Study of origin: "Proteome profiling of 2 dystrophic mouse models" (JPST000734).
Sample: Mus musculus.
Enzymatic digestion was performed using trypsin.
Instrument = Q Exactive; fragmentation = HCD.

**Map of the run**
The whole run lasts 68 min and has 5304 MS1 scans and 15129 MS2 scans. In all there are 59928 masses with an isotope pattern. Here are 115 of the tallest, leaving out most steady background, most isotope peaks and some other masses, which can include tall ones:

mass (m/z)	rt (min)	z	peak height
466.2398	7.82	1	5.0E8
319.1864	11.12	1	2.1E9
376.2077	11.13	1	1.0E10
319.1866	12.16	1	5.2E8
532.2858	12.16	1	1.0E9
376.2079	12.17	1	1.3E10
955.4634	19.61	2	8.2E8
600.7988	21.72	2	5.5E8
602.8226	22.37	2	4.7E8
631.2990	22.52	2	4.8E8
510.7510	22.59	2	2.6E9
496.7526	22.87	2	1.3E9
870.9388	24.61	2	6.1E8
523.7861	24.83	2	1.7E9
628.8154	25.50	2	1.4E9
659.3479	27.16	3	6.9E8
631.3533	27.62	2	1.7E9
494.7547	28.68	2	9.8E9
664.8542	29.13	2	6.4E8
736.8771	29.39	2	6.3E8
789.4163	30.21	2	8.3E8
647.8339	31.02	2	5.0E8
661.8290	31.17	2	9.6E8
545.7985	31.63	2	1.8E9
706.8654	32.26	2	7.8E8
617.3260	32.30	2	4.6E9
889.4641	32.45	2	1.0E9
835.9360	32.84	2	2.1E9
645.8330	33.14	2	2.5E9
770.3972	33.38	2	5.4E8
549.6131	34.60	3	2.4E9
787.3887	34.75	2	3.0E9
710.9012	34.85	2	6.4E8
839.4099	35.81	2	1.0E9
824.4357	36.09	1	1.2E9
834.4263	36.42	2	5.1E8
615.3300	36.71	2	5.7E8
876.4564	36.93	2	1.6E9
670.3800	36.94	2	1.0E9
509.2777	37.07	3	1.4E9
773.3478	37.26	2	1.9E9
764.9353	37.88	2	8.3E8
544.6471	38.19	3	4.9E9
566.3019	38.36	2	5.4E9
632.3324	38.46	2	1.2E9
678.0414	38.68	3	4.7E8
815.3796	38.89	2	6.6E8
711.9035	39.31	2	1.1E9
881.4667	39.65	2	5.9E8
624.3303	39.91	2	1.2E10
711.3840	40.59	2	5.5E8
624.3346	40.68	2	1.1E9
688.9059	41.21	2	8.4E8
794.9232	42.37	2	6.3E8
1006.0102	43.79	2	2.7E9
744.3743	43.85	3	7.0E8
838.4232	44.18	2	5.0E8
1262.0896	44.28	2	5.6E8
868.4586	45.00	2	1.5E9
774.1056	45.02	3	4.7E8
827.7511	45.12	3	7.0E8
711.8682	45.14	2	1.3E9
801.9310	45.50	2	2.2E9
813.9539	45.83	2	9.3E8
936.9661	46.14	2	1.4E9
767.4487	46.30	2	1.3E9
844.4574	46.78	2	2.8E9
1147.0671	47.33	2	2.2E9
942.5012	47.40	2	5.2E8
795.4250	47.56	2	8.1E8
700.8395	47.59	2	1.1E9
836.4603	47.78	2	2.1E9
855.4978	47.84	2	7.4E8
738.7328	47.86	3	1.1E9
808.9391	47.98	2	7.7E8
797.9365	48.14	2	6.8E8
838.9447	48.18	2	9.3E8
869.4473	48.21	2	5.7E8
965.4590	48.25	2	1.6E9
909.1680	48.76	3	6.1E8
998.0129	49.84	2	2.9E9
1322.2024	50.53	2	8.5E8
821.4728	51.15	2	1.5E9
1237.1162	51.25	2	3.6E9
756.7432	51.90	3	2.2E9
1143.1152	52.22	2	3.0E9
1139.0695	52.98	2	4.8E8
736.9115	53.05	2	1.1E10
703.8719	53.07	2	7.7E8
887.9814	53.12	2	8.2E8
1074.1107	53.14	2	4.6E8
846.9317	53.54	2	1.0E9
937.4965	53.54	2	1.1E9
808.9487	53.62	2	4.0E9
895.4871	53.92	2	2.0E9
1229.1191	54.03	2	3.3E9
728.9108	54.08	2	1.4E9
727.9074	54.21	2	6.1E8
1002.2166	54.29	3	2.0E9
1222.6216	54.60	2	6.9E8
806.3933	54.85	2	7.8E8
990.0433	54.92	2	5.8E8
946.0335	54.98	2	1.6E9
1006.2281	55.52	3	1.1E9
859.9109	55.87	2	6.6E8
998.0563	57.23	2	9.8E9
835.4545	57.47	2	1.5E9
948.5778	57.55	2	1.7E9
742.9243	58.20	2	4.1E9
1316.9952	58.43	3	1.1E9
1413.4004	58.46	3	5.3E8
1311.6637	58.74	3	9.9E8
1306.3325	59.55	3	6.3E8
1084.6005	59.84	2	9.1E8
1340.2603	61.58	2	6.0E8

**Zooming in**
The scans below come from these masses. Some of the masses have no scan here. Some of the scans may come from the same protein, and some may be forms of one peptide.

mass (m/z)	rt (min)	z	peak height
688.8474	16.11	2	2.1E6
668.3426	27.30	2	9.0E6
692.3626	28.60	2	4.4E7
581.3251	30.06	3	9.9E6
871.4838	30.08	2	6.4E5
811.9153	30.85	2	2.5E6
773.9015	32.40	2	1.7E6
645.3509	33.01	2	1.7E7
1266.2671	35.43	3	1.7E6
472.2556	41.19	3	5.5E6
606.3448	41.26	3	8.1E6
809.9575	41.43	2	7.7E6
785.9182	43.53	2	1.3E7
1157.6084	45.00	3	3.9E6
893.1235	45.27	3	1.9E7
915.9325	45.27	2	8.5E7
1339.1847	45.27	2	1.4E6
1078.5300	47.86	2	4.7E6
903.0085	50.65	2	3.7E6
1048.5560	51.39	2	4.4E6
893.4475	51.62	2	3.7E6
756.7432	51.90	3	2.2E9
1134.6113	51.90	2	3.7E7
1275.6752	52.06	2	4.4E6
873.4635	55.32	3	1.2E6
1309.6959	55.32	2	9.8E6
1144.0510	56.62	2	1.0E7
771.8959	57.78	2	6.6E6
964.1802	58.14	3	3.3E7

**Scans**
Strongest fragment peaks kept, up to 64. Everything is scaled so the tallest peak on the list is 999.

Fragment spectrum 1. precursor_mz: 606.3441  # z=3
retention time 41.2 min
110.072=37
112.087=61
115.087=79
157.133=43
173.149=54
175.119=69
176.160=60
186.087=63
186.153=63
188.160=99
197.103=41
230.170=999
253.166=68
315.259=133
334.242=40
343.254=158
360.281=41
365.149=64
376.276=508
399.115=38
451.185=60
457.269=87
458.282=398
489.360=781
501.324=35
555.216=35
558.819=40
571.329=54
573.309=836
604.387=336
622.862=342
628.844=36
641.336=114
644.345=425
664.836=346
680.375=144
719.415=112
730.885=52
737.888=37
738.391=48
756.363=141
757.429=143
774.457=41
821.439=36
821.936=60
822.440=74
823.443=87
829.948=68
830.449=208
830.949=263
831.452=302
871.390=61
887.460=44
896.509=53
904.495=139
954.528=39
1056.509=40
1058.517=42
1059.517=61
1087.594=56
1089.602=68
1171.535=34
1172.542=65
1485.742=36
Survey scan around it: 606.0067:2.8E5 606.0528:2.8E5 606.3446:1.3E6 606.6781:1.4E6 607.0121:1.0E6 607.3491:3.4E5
Matched peaks: y1 +K(+229.16) 376.276; y2 +L 489.360; y3 +D 604.387; y4 +D 719.415; y6 +GQ 904.495; y9++ +ALR 622.862; y10++ +D 680.375; y11++ +D 737.888; b1 +(+229.16)-L 343.254; b2 +D 458.282; b3 +D 573.309; b4 +A 644.345; b5 +L 757.429; b6++ +R 457.269; b10++ 664.836; y5-NH3 830.449; y6-NH3 887.460; b6-NH3 896.509; a1 315.259; GQ internal 186.087; imm(R-NH3) 112.087; cleaved tag 230.170; y11++ iso1 738.391
ID: (+229.16)-LDDALRGQDDLK(+229.16) (prob. 99%)
From: Myosin-4 (Myh4, Q5SX39)

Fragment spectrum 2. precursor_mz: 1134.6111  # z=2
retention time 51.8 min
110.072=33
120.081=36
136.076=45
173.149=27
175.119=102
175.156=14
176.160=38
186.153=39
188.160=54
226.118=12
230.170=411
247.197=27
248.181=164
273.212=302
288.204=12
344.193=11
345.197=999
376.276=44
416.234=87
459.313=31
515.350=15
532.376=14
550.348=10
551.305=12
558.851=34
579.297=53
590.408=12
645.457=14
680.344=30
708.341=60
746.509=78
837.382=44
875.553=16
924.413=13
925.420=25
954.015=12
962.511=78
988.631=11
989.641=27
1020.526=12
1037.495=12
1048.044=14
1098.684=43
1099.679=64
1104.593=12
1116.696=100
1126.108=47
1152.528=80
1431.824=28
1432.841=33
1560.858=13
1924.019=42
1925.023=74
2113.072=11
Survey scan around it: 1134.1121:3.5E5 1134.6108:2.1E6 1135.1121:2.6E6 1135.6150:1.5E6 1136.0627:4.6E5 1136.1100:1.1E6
Matched peaks: y1 +R 175.119; y2 +K(+229.16) 532.376; y3 +L 645.457; y4 +T 746.509; y5 +E 875.553; y6 +L 988.631; y7 +Q 1116.696; y7++ 558.851; y10 +SLD 1431.824; y11 +E 1560.858; y14 +AYE 1924.019; y14++ 962.511; b1 +(+229.16)-N(+0.98) 345.197; b2 +A 416.234; b3 +Y 579.297; b4 +E 708.341; b5 +E 837.382; b6 +S 924.413; b7 +L 1037.495; b8 +D 1152.528; y2-NH3 515.350; y7-H2O 1098.684; y7-NH3 1099.679; y14-NH3++ 954.015; a3 551.305; a4 680.344; p-NH3++ 1126.108; imm(Y) 136.076; cleaved tag 230.170; y14 iso1 1925.023
ID: (+229.16)-N(+0.98)AYEESLDQLETLK(+229.16)R (prob. 99%)
From: Myosin-4 (Myh4, Q5SX39) (or a close relative)

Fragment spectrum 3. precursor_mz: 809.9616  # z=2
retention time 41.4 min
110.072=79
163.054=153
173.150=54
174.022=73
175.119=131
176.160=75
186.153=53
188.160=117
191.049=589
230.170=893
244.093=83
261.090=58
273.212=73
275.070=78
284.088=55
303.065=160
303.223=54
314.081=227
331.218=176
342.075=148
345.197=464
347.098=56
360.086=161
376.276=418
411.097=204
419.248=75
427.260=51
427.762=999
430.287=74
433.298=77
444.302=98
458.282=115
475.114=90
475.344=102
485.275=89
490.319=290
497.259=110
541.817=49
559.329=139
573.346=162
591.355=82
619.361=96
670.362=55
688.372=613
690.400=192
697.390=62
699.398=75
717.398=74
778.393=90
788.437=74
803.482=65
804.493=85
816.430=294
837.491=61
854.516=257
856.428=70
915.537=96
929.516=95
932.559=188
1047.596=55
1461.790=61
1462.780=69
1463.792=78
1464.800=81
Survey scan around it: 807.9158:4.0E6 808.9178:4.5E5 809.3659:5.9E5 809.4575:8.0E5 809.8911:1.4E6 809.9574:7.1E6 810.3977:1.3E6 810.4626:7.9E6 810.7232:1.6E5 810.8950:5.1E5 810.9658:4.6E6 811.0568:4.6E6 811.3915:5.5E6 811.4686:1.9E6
Matched peaks: y1 +K(+229.16) 376.276; y2 +G 433.298; y3 +G 490.319; y4 +E 619.361; y5 +A 690.400; y6 +I 803.482; b1 +(+229.16)-D 345.197; b2 +L 458.282; b3 +T 559.329; b4 +E 688.372; b5 +Q 816.430; b6 +I 929.516; b4-H2O 670.362; a2 430.287; a5 788.437; EGG internal 244.093; cleaved tag 230.170
ID: (+229.16)-DLTEQIAEGGK(+229.16) (prob. 90%)
From: Myosin-4 (Myh4, Q5SX39) (or a close relative)

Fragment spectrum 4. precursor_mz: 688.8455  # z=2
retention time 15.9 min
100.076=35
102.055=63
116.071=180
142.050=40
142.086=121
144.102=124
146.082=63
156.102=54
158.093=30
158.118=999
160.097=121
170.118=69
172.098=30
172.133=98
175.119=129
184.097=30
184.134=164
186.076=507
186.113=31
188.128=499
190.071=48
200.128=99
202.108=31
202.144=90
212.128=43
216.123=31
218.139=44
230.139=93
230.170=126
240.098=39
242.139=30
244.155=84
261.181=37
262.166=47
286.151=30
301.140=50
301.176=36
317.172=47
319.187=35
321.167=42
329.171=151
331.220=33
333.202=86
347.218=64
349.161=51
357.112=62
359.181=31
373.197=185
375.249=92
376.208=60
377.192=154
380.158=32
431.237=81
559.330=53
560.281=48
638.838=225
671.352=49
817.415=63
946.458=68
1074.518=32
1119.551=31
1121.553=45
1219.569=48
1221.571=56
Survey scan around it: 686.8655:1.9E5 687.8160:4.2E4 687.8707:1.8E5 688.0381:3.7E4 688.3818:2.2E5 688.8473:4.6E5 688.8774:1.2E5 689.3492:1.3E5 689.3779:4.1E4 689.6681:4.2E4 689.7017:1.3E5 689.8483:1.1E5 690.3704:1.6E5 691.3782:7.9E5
Matched peaks: y1 +R 175.119; y3 +QQ 431.237; y4 +E 560.281; b1 +(+229.16)-T 331.220; b2 +K(+100.02) 559.330; b4 +EE 817.415; b5 +E 946.458; b6 +Q 1074.518; y1-NH3 158.093; y2-NH3 286.151; b3-NH3 671.352; imm(E) 102.055; cleaved tag 230.170
ID: (+229.16)-TK(+100.02)EEEQQR (prob. 40%) / anything else (prob. 60%)
From: Myosin-4 (Myh4, Q5SX39) (or a close relative), if the peptide is right

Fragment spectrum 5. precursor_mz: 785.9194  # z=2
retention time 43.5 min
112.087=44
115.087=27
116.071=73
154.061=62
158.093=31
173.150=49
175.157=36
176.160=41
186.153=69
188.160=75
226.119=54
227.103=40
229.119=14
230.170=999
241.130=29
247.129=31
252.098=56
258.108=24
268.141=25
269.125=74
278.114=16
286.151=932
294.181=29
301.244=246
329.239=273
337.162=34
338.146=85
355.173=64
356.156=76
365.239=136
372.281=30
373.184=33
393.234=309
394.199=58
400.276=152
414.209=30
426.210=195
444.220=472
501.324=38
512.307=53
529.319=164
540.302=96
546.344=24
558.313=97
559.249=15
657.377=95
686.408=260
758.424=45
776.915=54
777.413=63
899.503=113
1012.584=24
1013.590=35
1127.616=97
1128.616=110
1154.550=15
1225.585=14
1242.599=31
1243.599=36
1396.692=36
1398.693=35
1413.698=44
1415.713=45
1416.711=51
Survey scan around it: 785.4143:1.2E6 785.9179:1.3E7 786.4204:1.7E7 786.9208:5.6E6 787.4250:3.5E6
Matched peaks: y2 +E(-18.01)R 286.151; y3 +S 373.184; y4 +A 444.220; y5 +D 559.249; y11 1242.599; b1 +(+229.16)-V 329.239; b2 +A 400.276; b3 +E 529.319; b4 +Q 657.377; b6 +EL 899.503; b7 +L 1012.584; b8 +D 1127.616; y1-NH3 158.093; y2-H2O 268.141; y2-NH3 269.125; y3-H2O 355.173; y3-NH3 356.156; y4-H2O 426.210; a1 301.244; a2 372.281; a3 501.324; p-H2O++ 776.915; LD internal 229.119; EQ internal 258.108; imm(R-NH3) 112.087; cleaved tag 230.170; p-H2O++ iso1 777.413; b8 iso1 1128.616; y11 iso1 1243.599
ID: (+229.16)-VAEQELLDASE(-18.01)R (prob. 85%) / (+229.16)-VAEQELLDAS(-18.01)ER (prob. 5%)
From: Myosin-4 (Myh4, Q5SX39)

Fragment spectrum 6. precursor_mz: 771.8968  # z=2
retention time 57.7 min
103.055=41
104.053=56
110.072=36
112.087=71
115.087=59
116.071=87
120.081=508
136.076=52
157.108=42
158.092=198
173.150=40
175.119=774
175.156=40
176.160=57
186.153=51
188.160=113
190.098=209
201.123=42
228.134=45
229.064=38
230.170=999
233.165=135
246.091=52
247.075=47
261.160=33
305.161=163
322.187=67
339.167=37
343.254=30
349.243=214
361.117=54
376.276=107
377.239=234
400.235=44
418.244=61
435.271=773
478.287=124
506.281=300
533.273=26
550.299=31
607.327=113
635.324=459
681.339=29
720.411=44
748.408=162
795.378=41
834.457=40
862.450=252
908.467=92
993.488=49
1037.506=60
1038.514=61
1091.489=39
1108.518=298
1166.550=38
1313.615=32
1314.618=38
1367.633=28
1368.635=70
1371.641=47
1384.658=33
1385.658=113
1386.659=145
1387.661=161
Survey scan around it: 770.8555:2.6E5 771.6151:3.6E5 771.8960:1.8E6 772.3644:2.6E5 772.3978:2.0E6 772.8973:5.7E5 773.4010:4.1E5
Matched peaks: y1 +R 175.119; y2 +F 322.187; y3 +L 435.271; y4 +D 550.299; y5 +M 681.339; y6 +N 795.378; y7 +L 908.467; y8 +E 1037.506; y9 +E 1166.550; b1 +(+229.16)-F 377.239; b2 +E 506.281; b3 +E 635.324; b4 +L 748.408; b5 +N 862.450; b6 +M 993.488; b7 +D 1108.518; y1-H2O 157.108; y1-NH3 158.092; y2-NH3 305.161; y3-NH3 418.244; y4-NH3 533.273; b7-NH3 1091.489; a1 349.243; a2 478.287; a3 607.327; a4 720.411; a5 834.457; LN internal 228.134; LF-CO internal 233.165; NM internal 246.091; MD internal 247.075; LF internal 261.160; NMD internal 361.117; imm(M) 104.053; imm(R-NH3) 112.087; imm(F) 120.081; cleaved tag 230.170; y8 iso1 1038.514
ID: (+229.16)-FEELNMDLFR (prob. 99%)
From: Endoplasmic reticulum chaperone BiP (Hspa5, P20029)

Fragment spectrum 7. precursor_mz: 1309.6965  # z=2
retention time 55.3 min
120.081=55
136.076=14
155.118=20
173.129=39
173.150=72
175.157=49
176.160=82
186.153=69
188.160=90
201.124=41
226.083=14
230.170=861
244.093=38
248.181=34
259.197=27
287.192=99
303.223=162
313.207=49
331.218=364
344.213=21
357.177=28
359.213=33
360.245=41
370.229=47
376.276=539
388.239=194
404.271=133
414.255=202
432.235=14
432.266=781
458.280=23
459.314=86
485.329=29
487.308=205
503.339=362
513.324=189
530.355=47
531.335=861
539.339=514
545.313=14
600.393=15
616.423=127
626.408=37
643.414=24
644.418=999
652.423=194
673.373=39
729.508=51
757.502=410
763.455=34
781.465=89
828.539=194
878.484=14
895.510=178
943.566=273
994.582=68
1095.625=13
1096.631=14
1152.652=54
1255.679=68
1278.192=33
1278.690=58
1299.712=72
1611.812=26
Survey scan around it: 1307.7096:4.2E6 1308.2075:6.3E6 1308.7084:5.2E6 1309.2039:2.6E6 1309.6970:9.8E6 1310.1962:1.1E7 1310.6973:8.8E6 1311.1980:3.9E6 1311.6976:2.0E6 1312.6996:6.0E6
Matched peaks: y1 +K(+229.16) 376.276; y2 +Y 539.339; y3 +I 652.423; y4 +E 781.465; y5 +N 895.510; y6 +V 994.582; y7 +T 1095.625; y8 +G 1152.652; y9 +F 1299.712; b1 +(+229.16)-T 331.218; b2 +T 432.266; b3 +V 531.335; b4 +L 644.418; b5 +L 757.502; b6 +A 828.539; b7 +D 943.566; y4-H2O 763.455; y5-NH3 878.484; y12-CH4SO 1611.812; b2-H2O 414.255; b3-H2O 513.324; b4-H2O 626.408; b10-CH4SO 1255.679; a1 303.223; a2 404.271; a3 503.339; a4 616.423; a5 729.508; TV-CO internal 173.129; TV internal 201.124; NE-H2O internal 226.083; NE internal 244.093; NEI internal 357.177; imm(F) 120.081; imm(Y) 136.076; cleaved tag 230.170; y7 iso1 1096.631
ID: (+229.16)-TTVLLADM(+15.99)NDFGTVNEIYK(+229.16) (prob. 99%)
From: 2-iminobutanoate/2-iminopropanoate deaminase (Rida, P52760)

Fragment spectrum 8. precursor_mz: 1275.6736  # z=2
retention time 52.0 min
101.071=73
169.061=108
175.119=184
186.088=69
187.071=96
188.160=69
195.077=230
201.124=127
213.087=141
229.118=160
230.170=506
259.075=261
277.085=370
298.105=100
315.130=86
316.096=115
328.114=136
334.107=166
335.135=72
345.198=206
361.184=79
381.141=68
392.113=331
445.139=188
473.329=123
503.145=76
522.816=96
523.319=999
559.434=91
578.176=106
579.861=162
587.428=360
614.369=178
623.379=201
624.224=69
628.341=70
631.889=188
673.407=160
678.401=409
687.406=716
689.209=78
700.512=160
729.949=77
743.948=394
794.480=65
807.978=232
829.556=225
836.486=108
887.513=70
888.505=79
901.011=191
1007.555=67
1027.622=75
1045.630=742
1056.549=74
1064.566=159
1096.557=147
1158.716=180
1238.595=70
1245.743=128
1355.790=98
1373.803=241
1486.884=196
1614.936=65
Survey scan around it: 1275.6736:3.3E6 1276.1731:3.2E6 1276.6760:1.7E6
Matched peaks: b1 +(+229.16)-K(+229.16) 587.428; b2 +L 700.512; b3 +E 829.556; b5 +TD 1045.630; b6 +I 1158.716; b7 +S 1245.743; b8 +Q 1373.803; b9 +I 1486.884; b9++ 743.948; b10 +Q 1614.936; b10++ 807.978; b11++ +G 836.486; b12++ +E 901.011; b15++ +M(+15.99)ED 1096.557; y2-NH3 229.118; b5-H2O 1027.622; b8-H2O 1355.790; a1 559.434; QGE internal 315.130; GEM(+15.99)-H2O internal 316.096; GEM(+15.99) internal 334.107; M(+15.99)ED internal 392.113; imm(Q) 101.071; cleaved tag 230.170
ID: (+229.16)-K(+229.16)LETDISQIQGEM(+15.99)EDIVQ (prob. 99%)
From: Myosin-4 (Myh4, Q5SX39) (or a close relative)

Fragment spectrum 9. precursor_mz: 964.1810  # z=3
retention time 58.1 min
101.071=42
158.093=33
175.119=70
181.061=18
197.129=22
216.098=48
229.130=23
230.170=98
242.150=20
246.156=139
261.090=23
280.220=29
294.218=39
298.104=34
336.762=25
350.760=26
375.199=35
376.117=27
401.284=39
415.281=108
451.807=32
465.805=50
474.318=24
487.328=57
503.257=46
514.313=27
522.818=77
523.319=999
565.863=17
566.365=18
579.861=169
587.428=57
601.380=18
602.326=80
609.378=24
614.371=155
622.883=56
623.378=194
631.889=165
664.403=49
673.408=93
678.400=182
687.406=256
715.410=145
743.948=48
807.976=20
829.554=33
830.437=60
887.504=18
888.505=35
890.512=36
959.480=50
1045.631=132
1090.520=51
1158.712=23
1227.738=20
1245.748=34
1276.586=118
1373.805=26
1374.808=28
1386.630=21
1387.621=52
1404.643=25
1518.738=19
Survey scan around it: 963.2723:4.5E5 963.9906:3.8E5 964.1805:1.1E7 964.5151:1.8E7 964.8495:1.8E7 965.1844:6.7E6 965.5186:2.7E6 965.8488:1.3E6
Against scan 8, this peptide measures about 340.19 Da heavier. Recurring here: scan 8's b1, b3, b5, b6, b7, b8, b9++ and b10++.
Matched peaks: y1 +R 175.119; y2 +A 246.156; y3 +E 375.199; y4 +Q 503.257; y5 +V 602.326; y6 +I 715.410; y7 +D 830.437; y8 +E 959.480; y9 +M 1090.520; y11 +GE 1276.586; y12 +Q 1404.643; b1 +(+229.16)-K(+229.16) 587.428; b1++ 294.218; b2++ +L 350.760; b3 +E 829.554; b3++ 415.281; b4++ +T 465.805; b5 +D 1045.631; b5++ 523.319; b6 +I 1158.712; b6++ 579.861; b7 +S 1245.748; b7++ 623.378; b8 +Q 1373.805; b8++ 687.406; b9++ +I 743.948; b10++ +Q 807.976; y1-NH3 158.093; y2-NH3 229.130; y12-H2O 1386.630; y12-NH3 1387.621; b5-H2O++ 514.313; b7-H2O 1227.738; b7-H2O++ 614.371; b8-H2O++ 678.400; SQ internal 216.098; QI internal 242.150; EM internal 261.090; MED internal 376.117; imm(Q) 101.071; cleaved tag 230.170; b8 iso1 1374.808
ID: (+229.16)-K(+229.16)LETDISQIQGEMEDIVQEAR (prob. 99%)
From: Myosin-4 (Myh4, Q5SX39) (or a close relative)

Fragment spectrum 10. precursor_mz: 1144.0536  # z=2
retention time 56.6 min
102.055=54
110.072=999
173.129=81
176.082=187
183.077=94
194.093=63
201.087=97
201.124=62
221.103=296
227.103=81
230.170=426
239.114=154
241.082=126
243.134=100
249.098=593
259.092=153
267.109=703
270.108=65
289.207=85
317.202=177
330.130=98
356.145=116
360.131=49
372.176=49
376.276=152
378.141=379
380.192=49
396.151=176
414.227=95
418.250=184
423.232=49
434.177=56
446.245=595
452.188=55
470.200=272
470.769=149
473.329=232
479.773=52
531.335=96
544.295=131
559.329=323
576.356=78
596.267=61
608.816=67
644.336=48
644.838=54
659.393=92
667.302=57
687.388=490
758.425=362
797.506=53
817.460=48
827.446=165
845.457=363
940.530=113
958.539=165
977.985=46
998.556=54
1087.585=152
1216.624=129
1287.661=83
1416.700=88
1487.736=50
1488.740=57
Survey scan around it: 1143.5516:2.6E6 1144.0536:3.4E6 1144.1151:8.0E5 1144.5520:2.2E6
Matched peaks: b1 +(+229.16)-S 317.202; b2 +E 446.245; b3 +L 559.329; b4 +Q 687.388; b5 +A 758.425; b6 +S 845.457; b7 +L 958.539; b8 +E 1087.585; b9 +E 1216.624; b10 +A 1287.661; b11 +E 1416.700; b12 +A 1487.736; b6-H2O 827.446; b7-H2O 940.530; a1 289.207; a2 418.250; a3 531.335; a4 659.393; a6 817.460; SL-CO internal 173.129; EA-H2O internal 183.077; EA internal 201.087; SL internal 201.124; EH-CO internal 239.114; EE-H2O internal 241.082; EL internal 243.134; EH-H2O internal 249.098; EE internal 259.092; EH internal 267.109; EEA internal 330.130; LEE internal 372.176; EHE-H2O internal 378.141; LEH internal 380.192; EHE internal 396.151; imm(E) 102.055; imm(H) 110.072; cleaved tag 230.170; b12 iso1 1488.740
ID: (+229.16)-SELQASLEEAEASLEHEEG (prob. 90%)
From: Myosin-4 (Myh4, Q5SX39)

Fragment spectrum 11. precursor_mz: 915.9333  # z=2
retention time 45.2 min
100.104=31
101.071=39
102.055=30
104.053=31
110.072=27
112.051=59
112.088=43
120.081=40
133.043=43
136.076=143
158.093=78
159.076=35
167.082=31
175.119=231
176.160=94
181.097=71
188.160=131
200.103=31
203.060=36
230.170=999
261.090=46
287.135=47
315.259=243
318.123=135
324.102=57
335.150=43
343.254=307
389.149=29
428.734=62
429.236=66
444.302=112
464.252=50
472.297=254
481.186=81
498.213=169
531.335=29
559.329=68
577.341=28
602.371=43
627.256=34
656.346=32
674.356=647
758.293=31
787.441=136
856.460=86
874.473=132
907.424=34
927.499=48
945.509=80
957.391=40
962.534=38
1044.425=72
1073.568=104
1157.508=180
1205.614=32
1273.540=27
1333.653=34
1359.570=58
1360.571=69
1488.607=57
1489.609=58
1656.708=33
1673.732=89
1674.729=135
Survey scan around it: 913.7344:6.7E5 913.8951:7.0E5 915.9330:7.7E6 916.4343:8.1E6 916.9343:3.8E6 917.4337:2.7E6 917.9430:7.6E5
Matched peaks: y1 +R 175.119; y2 +C(+57.02) 335.150; y3 +Y 498.213; y4 +E 627.256; y5 +M 758.293; y7 +AQ 957.391; y8 +S 1044.425; y9 +I 1157.508; y11 +SD 1359.570; y12 +E 1488.607; b1 +(+229.16)-L 343.254; b2 +E 472.297; b3 +S 559.329; b4 +D 674.356; b5 +I 787.441; b6 +S 874.473; b7 +A 945.509; b8 +Q 1073.568; b10 +ME 1333.653; y1-NH3 158.093; y2-NH3 318.123; y3-NH3 481.186; b4-H2O 656.346; b6-H2O 856.460; b7-H2O 927.499; a1 315.259; a2 444.302; a3 531.335; p-NH3++ 907.424; SA internal 159.076; AQ internal 200.103; ME internal 261.090; SAQ internal 287.135; YC(+57.02) internal 324.102; QME internal 389.149; imm(Q) 101.071; imm(E) 102.055; imm(M) 104.053; imm(R-NH3) 112.088; imm(C(cam)) 133.043; imm(Y) 136.076; cleaved tag 230.170; y11 iso1 1360.571; y12 iso1 1489.609
ID: (+229.16)-LESDISAQMEYC(+57.02)R (prob. 99%)
From: Fibrinogen beta chain (Fgb, Q8K0E8)

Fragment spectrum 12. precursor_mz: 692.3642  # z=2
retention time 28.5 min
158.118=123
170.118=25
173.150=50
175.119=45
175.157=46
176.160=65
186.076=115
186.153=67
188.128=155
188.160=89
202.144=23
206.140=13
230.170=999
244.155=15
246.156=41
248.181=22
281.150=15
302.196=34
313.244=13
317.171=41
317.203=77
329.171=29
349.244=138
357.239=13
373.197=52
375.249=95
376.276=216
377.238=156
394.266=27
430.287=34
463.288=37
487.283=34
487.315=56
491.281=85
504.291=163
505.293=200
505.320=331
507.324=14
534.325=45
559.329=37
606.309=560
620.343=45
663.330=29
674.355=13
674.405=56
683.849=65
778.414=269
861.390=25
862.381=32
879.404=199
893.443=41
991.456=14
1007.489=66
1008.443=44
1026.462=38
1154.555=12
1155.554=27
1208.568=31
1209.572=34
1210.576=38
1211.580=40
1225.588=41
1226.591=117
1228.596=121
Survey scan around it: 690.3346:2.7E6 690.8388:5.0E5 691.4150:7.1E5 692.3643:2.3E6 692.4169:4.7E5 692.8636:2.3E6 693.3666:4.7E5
Matched peaks: y1 +K(+229.16) 376.276; y2 +E 505.320; y3 +D 620.343; y5 +GT 778.414; y6 +D 893.443; y7 +N 1007.489; b1 +(+229.16)-F 377.238; b2 +N 491.281; b3 +D 606.309; b4 +G 663.330; b6 +TD 879.404; b7 +E 1008.443; b6-H2O 861.390; b6-NH3 862.381; a1 349.244; a2 463.288; p-NH3++ 683.849; cleaved tag 230.170
ID: (+229.16)-FNDGTDEK(+229.16) (prob. 99%)
From: ATP synthase F(1) complex subunit alpha, mitochondrial (Atp5f1a, Q03265)

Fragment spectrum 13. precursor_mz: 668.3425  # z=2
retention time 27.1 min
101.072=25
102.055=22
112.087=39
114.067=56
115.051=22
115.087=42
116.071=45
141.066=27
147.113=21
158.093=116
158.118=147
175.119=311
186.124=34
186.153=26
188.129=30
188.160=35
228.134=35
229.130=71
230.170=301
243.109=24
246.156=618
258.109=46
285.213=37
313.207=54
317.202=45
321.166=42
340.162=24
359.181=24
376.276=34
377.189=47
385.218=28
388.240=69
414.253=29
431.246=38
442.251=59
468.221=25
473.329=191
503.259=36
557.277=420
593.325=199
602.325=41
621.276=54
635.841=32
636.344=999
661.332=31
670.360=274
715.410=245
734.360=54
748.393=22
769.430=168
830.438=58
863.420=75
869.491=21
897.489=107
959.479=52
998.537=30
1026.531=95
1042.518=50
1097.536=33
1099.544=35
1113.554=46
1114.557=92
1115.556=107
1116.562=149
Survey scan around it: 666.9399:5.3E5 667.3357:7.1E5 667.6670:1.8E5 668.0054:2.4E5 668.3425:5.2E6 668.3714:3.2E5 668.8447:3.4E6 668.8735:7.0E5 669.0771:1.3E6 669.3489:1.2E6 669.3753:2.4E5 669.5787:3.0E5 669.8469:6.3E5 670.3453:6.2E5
Relative to scan 9, this peptide measures about 1554.85 Da lighter. Recurring here: scan 9's y1, y2, y4, y5, y6, y7 and y8.
Matched peaks: y1 +R 175.119; y2 +A 246.156; y4 +QE 503.259; y5 +V 602.325; y6 +I 715.410; y7 +D 830.438; y8 +E 959.479; b3 +(+229.16)-M(+15.99)ED 621.276; b4 +I 734.360; y1-NH3 158.093; y2-NH3 229.130; b2-CH4SO 442.251; b3-CH4SO 557.277; b4-CH4SO 670.360; b5-CH4SO 769.430; b6-CH4SO 897.489; b7-CH4SO 1026.531; p-CH4SO++ 636.344; imm(Q) 101.072; imm(E) 102.055; imm(R-NH3) 112.087; cleaved tag 230.170
ID: (+229.16)-M(+15.99)EDIVQEAR (prob. 99%)
From: Myosin-4 (Myh4, Q5SX39) (or a close relative)

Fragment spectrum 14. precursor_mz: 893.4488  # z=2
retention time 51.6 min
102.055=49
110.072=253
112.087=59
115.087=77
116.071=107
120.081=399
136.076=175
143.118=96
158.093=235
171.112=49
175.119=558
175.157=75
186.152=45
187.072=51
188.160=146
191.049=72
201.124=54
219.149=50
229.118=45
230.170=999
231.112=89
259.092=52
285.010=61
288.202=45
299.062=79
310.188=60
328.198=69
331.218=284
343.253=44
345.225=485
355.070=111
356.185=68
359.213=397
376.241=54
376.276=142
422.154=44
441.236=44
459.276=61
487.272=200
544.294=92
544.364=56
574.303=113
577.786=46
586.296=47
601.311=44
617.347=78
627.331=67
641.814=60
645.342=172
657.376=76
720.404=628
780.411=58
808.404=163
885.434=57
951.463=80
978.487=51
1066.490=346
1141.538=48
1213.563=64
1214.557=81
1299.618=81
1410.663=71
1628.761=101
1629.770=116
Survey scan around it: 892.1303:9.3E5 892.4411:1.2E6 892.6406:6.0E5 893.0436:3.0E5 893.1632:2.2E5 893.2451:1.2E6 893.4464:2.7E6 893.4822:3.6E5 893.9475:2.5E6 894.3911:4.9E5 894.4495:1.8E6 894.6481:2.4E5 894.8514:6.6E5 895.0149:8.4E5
Matched peaks: y1 +R 175.119; y2 +L 288.202; y3 +G 345.225; y6 +FVE 720.404; y8 +E(+14.02)D 978.487; y11 +GTY 1299.618; b1 +(+229.16)-E 359.213; b2 +Q 487.272; b3 +G 544.294; b4 +T 645.342; b5 +Y 808.404; b6 +E(+14.02) 951.463; b7 +D 1066.490; b8 +F 1213.563; y1-NH3 158.093; y3-NH3 328.198; y12-NH3 1410.663; b4-H2O 627.331; a1 331.218; a2 459.276; a4 617.347; a5 780.411; GL-CO internal 143.118; GL internal 171.112; EG internal 187.072; VE-CO internal 201.124; VE internal 229.118; E(+14.02)D internal 259.092; YE(+14.02)D internal 422.154; imm(E) 102.055; imm(R-NH3) 112.087; imm(F) 120.081; imm(Y) 136.076; cleaved tag 230.170; b8 iso1 1214.557
ID: (+229.16)-EQGTYE(+14.02)DFVEGLR (prob. 90%)
From: Myosin light chain 4 (Myl4, P09541)

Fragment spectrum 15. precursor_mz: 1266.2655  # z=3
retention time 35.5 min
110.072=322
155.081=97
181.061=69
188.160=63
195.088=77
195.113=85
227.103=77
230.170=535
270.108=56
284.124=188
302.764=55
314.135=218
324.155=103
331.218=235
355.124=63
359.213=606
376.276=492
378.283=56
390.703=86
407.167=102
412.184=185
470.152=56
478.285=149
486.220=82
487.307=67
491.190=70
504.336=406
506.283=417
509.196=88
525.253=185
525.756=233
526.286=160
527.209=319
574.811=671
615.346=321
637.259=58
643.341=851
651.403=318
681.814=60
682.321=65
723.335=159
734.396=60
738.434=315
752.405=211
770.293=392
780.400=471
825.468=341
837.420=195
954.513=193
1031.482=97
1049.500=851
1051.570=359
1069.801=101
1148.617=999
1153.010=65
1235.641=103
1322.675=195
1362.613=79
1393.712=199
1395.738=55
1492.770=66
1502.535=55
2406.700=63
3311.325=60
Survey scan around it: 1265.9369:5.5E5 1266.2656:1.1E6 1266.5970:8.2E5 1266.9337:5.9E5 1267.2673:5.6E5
Matched peaks: y1 +K(+229.16) 376.276; y2 +Q 504.336; y3 +F 651.403; y4 +S 738.434; y5 +S 825.468; y6 +E 954.513; y7 +P 1051.570; y7++ 526.286; y8 +P 1148.617; y8++ 574.811; y9 +S 1235.641; y10 +S 1322.675; y11 +A 1393.712; y12 +V 1492.770; b1 +(+229.16)-E 359.213; b2 +F 506.283; b3 +H 643.341; b4 +H 780.400; b4++ 390.703; b5 +G 837.420; b7 +PD 1049.500; b7++ 525.253; b10++ +PTD 681.814; y2-NH3 487.307; b7-H2O 1031.482; b11-H2O++ 723.335; a1 331.218; a2 478.285; a3 615.346; a4 752.405; GP internal 155.081; HG internal 195.088; PP internal 195.113; PE internal 227.103; GPD internal 270.108; PGE internal 284.124; DPT internal 314.135; PPE internal 324.155; HGPD internal 407.167; PGEQ internal 412.184; PTDTA internal 486.220; PGEQD internal 527.209; imm(H) 110.072; cleaved tag 230.170; b7++ iso1 525.756; b10++ iso1 682.321
ID: (+229.16)-EFHHGPDPTDTAPGEQDQDVASSPPESSFQK(+229.16) at M+1 (prob. 90%)
From: Endoplasmic reticulum resident protein 44 (Erp44, Q9D1Q6)

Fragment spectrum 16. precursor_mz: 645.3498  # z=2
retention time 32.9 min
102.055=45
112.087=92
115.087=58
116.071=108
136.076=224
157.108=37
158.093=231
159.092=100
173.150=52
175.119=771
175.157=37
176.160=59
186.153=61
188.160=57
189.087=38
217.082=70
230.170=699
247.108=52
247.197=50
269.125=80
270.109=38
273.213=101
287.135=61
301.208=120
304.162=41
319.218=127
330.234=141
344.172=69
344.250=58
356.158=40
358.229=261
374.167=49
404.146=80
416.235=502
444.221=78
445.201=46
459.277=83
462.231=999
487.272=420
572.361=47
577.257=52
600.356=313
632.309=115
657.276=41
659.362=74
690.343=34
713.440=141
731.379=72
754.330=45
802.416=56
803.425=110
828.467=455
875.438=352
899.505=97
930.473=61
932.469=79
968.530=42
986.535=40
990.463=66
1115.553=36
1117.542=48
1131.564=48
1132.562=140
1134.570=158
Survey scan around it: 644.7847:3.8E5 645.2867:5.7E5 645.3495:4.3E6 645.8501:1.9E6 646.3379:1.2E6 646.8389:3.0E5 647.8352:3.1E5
Matched peaks: y1 +R 175.119; y2 +E 304.162; y4 +AS 462.231; y5 +D 577.257; y6 +L 690.343; y7 +L 803.425; y8 +E 932.469; b1 +(+229.16)-Q 358.229; b2 +E 487.272; b3 +L 600.356; b4 +L 713.440; b5 +D 828.467; b6 +A 899.505; b7 +S 986.535; y1-H2O 157.108; y1-NH3 158.093; y2-NH3 287.135; y3-NH3 374.167; y4-H2O 444.221; y4-NH3 445.201; b7-H2O 968.530; a1 330.234; a2 459.277; a3 572.361; SE-CO internal 189.087; SE internal 217.082; imm(E) 102.055; imm(R-NH3) 112.087; cleaved tag 230.170
ID: (+229.16)-QELLDASER (prob. 99%)
From: Myosin-4 (Myh4, Q5SX39) (or a close relative)

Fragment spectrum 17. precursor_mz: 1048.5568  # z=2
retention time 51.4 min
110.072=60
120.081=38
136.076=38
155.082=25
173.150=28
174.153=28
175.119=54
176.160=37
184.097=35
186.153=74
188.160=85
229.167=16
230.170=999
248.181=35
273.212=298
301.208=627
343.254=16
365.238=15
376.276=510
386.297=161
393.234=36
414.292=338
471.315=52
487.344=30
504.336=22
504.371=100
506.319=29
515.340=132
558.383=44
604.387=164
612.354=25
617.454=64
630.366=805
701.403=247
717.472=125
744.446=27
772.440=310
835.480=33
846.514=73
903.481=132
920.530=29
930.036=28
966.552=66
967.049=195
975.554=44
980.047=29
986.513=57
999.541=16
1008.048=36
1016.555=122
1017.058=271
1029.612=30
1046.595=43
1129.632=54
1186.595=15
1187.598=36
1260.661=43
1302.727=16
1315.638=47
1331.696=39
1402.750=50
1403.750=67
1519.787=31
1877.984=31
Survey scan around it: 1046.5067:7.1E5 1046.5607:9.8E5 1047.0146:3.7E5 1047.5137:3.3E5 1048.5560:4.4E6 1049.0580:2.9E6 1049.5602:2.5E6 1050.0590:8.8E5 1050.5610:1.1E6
Matched peaks: y1 +K(+229.16) 376.276; y2 +K(+100.02) 604.387; y3 +L 717.472; y4 +E 846.514; y5 +E 975.554; y6 +A 1046.595; b1 +(+229.16)-A 301.208; b2 +I 414.292; b3 +T 515.340; b4 +D 630.366; b5 +A 701.403; b6 +A 772.440; b7 +M 903.481; y7-CH4SO 1129.632; y10-CH4SO 1402.750; b4-H2O 612.354; b8-CH4SO 986.513; b10-CH4SO 1186.595; b11-CH4SO 1315.638; a1 273.212; a2 386.297; a3 487.344; a6 744.446; p-CH4SO++ 1016.555; cleaved tag 230.170; p-CH4SO++ iso1 1017.058; y10-CH4SO iso1 1403.750
ID: (+229.16)-AITDAAMM(+15.99)AEELK(+100.02)K(+229.16) (prob. 85%) / anything else (prob. 15%)
From: Myosin-4 (Myh4, Q5SX39) (or a close relative)

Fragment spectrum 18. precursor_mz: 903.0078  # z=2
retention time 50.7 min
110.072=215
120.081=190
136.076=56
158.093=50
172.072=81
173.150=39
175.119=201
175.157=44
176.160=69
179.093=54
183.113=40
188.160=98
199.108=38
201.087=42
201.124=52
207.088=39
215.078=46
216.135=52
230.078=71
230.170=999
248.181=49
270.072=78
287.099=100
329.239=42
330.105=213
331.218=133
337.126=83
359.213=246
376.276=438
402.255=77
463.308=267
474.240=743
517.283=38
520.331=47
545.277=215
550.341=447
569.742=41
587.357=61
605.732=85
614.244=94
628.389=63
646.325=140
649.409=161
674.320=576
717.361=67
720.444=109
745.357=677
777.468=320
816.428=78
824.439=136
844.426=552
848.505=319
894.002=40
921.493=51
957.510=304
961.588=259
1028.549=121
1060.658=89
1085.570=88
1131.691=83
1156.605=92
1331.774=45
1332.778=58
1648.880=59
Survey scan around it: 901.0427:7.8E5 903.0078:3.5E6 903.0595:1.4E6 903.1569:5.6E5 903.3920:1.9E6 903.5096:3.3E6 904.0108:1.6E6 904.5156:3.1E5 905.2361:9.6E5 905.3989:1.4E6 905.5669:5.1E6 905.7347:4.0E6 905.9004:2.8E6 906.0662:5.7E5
Matched peaks: y1 +K(+229.16) 376.276; y2 +S 463.308; y3 +S 550.341; y4 +V 649.409; y5 +A 720.444; y6 +G 777.468; y7 +A 848.505; y8 +L 961.588; y9 +V 1060.658; y10 +A 1131.691; y12 +AE 1331.774; b1 +(+229.16)-E 359.213; b2 +D 474.240; b3 +A 545.277; b4 +E 674.320; b5 +A 745.357; b6 +V 844.426; b7 +L 957.510; b8 +A 1028.549; b9 +G 1085.570; b10 +A 1156.605; a1 331.218; a3 517.283; a4 646.325; a5 717.361; a6 816.428; p-H2O++ 894.002; AE internal 201.087; cleaved tag 230.170; y12 iso1 1332.778
ID: (+229.16)-EDAEAVLAGAVSSK(+229.16) (prob. 99%)
From: Mitochondrial coenzyme A transporter SLC25A42 (Slc25a42, Q8R0Y8)

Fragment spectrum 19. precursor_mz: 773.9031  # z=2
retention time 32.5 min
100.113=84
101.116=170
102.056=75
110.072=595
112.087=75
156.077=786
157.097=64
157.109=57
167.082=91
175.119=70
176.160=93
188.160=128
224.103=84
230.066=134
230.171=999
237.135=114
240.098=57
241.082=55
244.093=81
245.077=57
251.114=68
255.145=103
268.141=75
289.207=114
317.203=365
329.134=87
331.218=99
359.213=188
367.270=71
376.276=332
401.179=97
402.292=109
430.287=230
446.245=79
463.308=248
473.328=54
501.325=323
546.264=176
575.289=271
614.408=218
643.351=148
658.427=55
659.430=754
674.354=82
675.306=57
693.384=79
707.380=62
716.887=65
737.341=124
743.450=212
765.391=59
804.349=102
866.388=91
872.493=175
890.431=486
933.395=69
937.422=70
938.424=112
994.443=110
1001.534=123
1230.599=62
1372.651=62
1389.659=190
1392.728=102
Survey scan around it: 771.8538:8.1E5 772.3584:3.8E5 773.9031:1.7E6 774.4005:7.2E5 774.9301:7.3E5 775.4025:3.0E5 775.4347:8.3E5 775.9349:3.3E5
Matched peaks: y4 546.264; y5 +E 675.306; y6 +E 804.349; y7 +E 933.395; y10 +LAL 1230.599; b1 +(+229.16)-S 317.203; b2 +L 430.287; b3 +A 501.325; b4 +L 614.408; b5 +E 743.450; b6 +E 872.493; b7 +E 1001.534; b9++ +QR 643.351; b10++ +Q 707.380; y2-H2O 244.093; y2-NH3 245.077; y3-NH3 401.179; a1 289.207; a2 402.292; a3 473.328; p-NH3++ 765.391; imm(E) 102.056; imm(R-NH3) 112.087; cleaved tag 230.171
ID: (+229.16)-SLALEEEQRQD (prob. 99%)
From: Protein-cysteine N-palmitoyltransferase HHAT-like protein (Hhatl, Q9D1G3)

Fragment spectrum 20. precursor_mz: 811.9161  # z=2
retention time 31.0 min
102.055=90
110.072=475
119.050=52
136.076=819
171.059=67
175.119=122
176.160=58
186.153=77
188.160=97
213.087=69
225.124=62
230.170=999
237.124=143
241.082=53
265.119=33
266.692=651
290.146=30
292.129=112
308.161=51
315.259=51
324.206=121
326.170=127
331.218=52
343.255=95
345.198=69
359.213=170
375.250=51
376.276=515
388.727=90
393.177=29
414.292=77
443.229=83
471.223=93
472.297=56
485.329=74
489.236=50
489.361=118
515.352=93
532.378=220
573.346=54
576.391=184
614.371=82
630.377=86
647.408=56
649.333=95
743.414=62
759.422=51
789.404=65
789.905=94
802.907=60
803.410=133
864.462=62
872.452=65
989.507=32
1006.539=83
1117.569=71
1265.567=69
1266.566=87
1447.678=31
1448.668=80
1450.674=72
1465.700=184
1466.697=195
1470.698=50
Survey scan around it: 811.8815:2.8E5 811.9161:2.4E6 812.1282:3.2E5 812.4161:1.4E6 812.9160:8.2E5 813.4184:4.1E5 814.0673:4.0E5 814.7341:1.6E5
Matched peaks: nothing assigned
ID: none found

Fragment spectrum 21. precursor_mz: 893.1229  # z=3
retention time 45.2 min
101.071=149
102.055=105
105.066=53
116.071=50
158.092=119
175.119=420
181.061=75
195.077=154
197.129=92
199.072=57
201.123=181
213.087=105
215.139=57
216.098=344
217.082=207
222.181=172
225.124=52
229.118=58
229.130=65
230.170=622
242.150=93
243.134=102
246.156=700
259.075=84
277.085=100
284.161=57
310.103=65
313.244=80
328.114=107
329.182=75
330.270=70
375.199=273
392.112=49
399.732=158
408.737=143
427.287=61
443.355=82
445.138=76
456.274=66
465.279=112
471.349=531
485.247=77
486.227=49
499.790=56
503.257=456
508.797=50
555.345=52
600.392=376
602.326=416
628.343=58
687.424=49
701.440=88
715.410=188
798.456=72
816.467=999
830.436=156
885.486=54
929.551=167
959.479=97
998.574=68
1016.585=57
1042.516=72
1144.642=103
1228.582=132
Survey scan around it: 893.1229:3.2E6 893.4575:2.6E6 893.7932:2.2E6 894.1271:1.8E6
Against scan 9, the neutral mass is about 213.17 Da lighter. Recurring here: scan 9's y1, y2, y3, y4, y5, y6, y7 and y8.
Matched peaks: y1 +R 175.119; y2 +A 246.156; y3 +E 375.199; y4 +Q 503.257; y5 +V 602.326; y6 +I 715.410; y7 +D 830.436; y8 +E 959.479; b2 +K(+229.16)L 471.349; b3 +E 600.392; b4 +T 701.440; b5 +D 816.467; b5++ 408.737; b6 +I 929.551; b6++ 465.279; b7 +S 1016.585; b7++ 508.797; b8 +Q 1144.642; y1-NH3 158.092; y2-NH3 229.130; y4-H2O 485.247; y4-NH3 486.227; y9-CH4SO 1042.516; y11-CH4SO 1228.582; b5-H2O 798.456; b5-H2O++ 399.732; b6-H2O++ 456.274; b7-H2O 998.574; b7-H2O++ 499.790; a1 330.270; a2 443.355; TD-H2O internal 199.072; IS internal 201.123; LE-CO internal 215.139; SQ internal 216.098; TD internal 217.082; LE-H2O internal 225.124; DI internal 229.118; QI internal 242.150; LE internal 243.134; EM(+15.99)-H2O internal 259.075; EM(+15.99) internal 277.085; ISQ internal 329.182; M(+15.99)ED internal 392.112; imm(Q) 101.071; imm(E) 102.055; cleaved tag 230.170
ID: K(+229.16)LETDISQIQGEM(+15.99)EDIVQEAR (prob. 85%) / (+229.16)-KLETDISQIQGEM(+15.99)EDIVQEAR (prob. 15%)
From: Myosin-4 (Myh4, Q5SX39) (or a close relative)

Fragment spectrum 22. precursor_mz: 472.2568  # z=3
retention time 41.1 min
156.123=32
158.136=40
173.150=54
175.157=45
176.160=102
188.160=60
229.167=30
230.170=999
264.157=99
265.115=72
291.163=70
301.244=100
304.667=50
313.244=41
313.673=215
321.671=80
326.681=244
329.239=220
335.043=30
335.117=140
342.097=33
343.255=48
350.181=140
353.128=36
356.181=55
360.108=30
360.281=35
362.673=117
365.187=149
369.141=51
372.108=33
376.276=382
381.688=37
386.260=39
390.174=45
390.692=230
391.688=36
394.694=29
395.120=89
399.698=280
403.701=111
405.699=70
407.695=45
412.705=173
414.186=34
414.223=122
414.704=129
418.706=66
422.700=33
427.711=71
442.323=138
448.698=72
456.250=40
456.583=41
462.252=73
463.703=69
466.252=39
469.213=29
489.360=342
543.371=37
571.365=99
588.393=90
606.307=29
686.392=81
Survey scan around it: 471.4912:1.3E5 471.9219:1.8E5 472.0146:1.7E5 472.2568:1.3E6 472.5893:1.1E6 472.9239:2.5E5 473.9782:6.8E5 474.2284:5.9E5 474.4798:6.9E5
Matched peaks: y1 +K(+229.16) 376.276; y2 +L 489.360; y3++ +D(+37.95) 321.671; y4++ +S 365.187; y5++ +D 422.700; b1 +(+229.16)-V 329.239; b2 +L 442.323; b3 +E 571.365; b4 +D 686.392; y4-H2O++ 356.181; y5-NH3++ 414.186; a1 301.244; a3 543.371; p-H2O+++ 466.252; cleaved tag 230.170
ID: (+229.16)-VLEDSDLK(+229.16) plus a calcium ion in place of two protons (+37.947 Da), site not determined (prob. 90%)
From: Endoplasmic reticulum chaperone BiP (Hspa5, P20029)

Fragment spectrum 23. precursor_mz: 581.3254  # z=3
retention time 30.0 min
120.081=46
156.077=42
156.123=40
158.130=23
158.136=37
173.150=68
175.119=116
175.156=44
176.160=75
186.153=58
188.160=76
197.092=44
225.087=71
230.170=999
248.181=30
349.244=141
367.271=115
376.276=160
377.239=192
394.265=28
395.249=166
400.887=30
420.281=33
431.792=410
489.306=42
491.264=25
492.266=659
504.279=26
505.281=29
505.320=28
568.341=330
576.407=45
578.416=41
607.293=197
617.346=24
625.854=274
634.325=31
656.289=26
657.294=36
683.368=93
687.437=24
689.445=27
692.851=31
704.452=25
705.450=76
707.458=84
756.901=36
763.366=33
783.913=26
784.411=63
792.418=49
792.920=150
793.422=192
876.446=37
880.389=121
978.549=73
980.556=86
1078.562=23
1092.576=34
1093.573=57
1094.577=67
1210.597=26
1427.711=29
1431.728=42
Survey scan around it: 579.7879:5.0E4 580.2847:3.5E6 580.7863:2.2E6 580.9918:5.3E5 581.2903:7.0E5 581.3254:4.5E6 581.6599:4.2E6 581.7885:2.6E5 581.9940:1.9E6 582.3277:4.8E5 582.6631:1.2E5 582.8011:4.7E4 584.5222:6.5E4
Matched peaks: y1 +K(+229.16) 376.276; y2++ +K(+229.16) 367.271; y3++ +E 431.792; y4++ +D 489.306; y6++ +GT 568.341; y7++ +D 625.854; y8++ +N(+0.98) 683.368; b1 +(+229.16)-F 377.239; b2 +N(+0.98) 492.266; b3 +D 607.293; b6 +GTD 880.389; y7-NH3++ 617.346; a1 349.244; imm(F) 120.081; cleaved tag 230.170
ID: (+229.16)-FN(+0.98)DGTDEK(+229.16)K(+229.16) (prob. 99%)
From: ATP synthase F(1) complex subunit alpha, mitochondrial (Atp5f1a, Q03265)

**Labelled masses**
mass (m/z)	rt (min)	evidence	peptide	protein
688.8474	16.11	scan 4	(+229.16)-TK(+100.02)EEEQQR (only a guess)	Myh4 (or a close relative), if the peptide is right
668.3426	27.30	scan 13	(+229.16)-M(+15.99)EDIVQEAR	Myh4 (or a close relative)
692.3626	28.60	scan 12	(+229.16)-FNDGTDEK(+229.16)	Atp5f1a
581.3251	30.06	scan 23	(+229.16)-FN(+0.98)DGTDEK(+229.16)K(+229.16)	Atp5f1a
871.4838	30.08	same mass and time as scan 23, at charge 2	(+229.16)-FN(+0.98)DGTDEK(+229.16)K(+229.16)	Atp5f1a
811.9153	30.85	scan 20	unlabelled	-
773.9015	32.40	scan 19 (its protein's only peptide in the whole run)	(+229.16)-SLALEEEQRQD	Hhatl (rests on one peptide)
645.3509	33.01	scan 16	(+229.16)-QELLDASER	Myh4 (or a close relative)
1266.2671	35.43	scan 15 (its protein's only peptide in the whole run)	(+229.16)-EFHHGPDPTDTAPGEQDQDVASSPPESSFQK(+229.16) at M+1	Erp44 (rests on one peptide)
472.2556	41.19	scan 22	(+229.16)-VLEDSDLK(+229.16) with a calcium ion in place of two protons (+37.947 Da) (unlocalised)	Hspa5
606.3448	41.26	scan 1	(+229.16)-LDDALRGQDDLK(+229.16)	Myh4
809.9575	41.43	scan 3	(+229.16)-DLTEQIAEGGK(+229.16)	Myh4 (or a close relative)
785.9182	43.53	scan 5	(+229.16)-VAEQELLDASE(-18.01)R (site uncertain)	Myh4
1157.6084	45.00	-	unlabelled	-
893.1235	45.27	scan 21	K(+229.16)LETDISQIQGEM(+15.99)EDIVQEAR (site uncertain)	Myh4 (or a close relative)
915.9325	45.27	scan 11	(+229.16)-LESDISAQMEYC(+57.02)R	Fgb
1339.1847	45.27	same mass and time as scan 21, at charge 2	K(+229.16)LETDISQIQGEM(+15.99)EDIVQEAR (site uncertain)	Myh4 (or a close relative)
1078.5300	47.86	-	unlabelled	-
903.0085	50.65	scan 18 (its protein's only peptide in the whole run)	(+229.16)-EDAEAVLAGAVSSK(+229.16)	Slc25a42 (rests on one peptide)
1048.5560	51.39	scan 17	(+229.16)-AITDAAMM(+15.99)AEELK(+100.02)K(+229.16)	Myh4 (or a close relative)
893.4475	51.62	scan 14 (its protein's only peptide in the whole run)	(+229.16)-EQGTYE(+14.02)DFVEGLR	Myl4 (rests on one peptide)
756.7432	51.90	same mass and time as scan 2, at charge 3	(+229.16)-N(+0.98)AYEESLDQLETLK(+229.16)R	Myh4 (or a close relative)
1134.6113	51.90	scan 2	(+229.16)-N(+0.98)AYEESLDQLETLK(+229.16)R	Myh4 (or a close relative)
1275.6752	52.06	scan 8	(+229.16)-K(+229.16)LETDISQIQGEM(+15.99)EDIVQ	Myh4 (or a close relative)
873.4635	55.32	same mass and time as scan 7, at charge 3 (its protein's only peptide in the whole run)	(+229.16)-TTVLLADM(+15.99)NDFGTVNEIYK(+229.16)	Rida (rests on one peptide)
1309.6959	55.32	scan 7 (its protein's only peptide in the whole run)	(+229.16)-TTVLLADM(+15.99)NDFGTVNEIYK(+229.16)	Rida (rests on one peptide)
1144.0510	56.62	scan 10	(+229.16)-SELQASLEEAEASLEHEEG	Myh4
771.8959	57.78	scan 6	(+229.16)-FEELNMDLFR	Hspa5
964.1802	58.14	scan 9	(+229.16)-K(+229.16)LETDISQIQGEMEDIVQEAR	Myh4 (or a close relative)

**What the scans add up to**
- Scans 1, 2, 3, 5, 8, 9, 10, 13, 16, 17 and 21: 10 peptides of Myosin-4 (Myh4, Q5SX39). These scans cover residues 1490-1504, 1515-1525, 1542-1560, 1661-1672, 1705-1716, 1733-1753 and 1762-1775 of its 1939 residues. 7 of the peptides could also come from a close relative. Scan 4 may belong here too.
- Scans 6 and 22: 2 peptides of Endoplasmic reticulum chaperone BiP (Hspa5, P20029). These scans cover residues 328-337 and 346-353 of its 655 residues.
- Scans 12 and 23: 2 peptides of ATP synthase F(1) complex subunit alpha, mitochondrial (Atp5f1a, Q03265). These scans cover residues 232-240 of its 553 residues.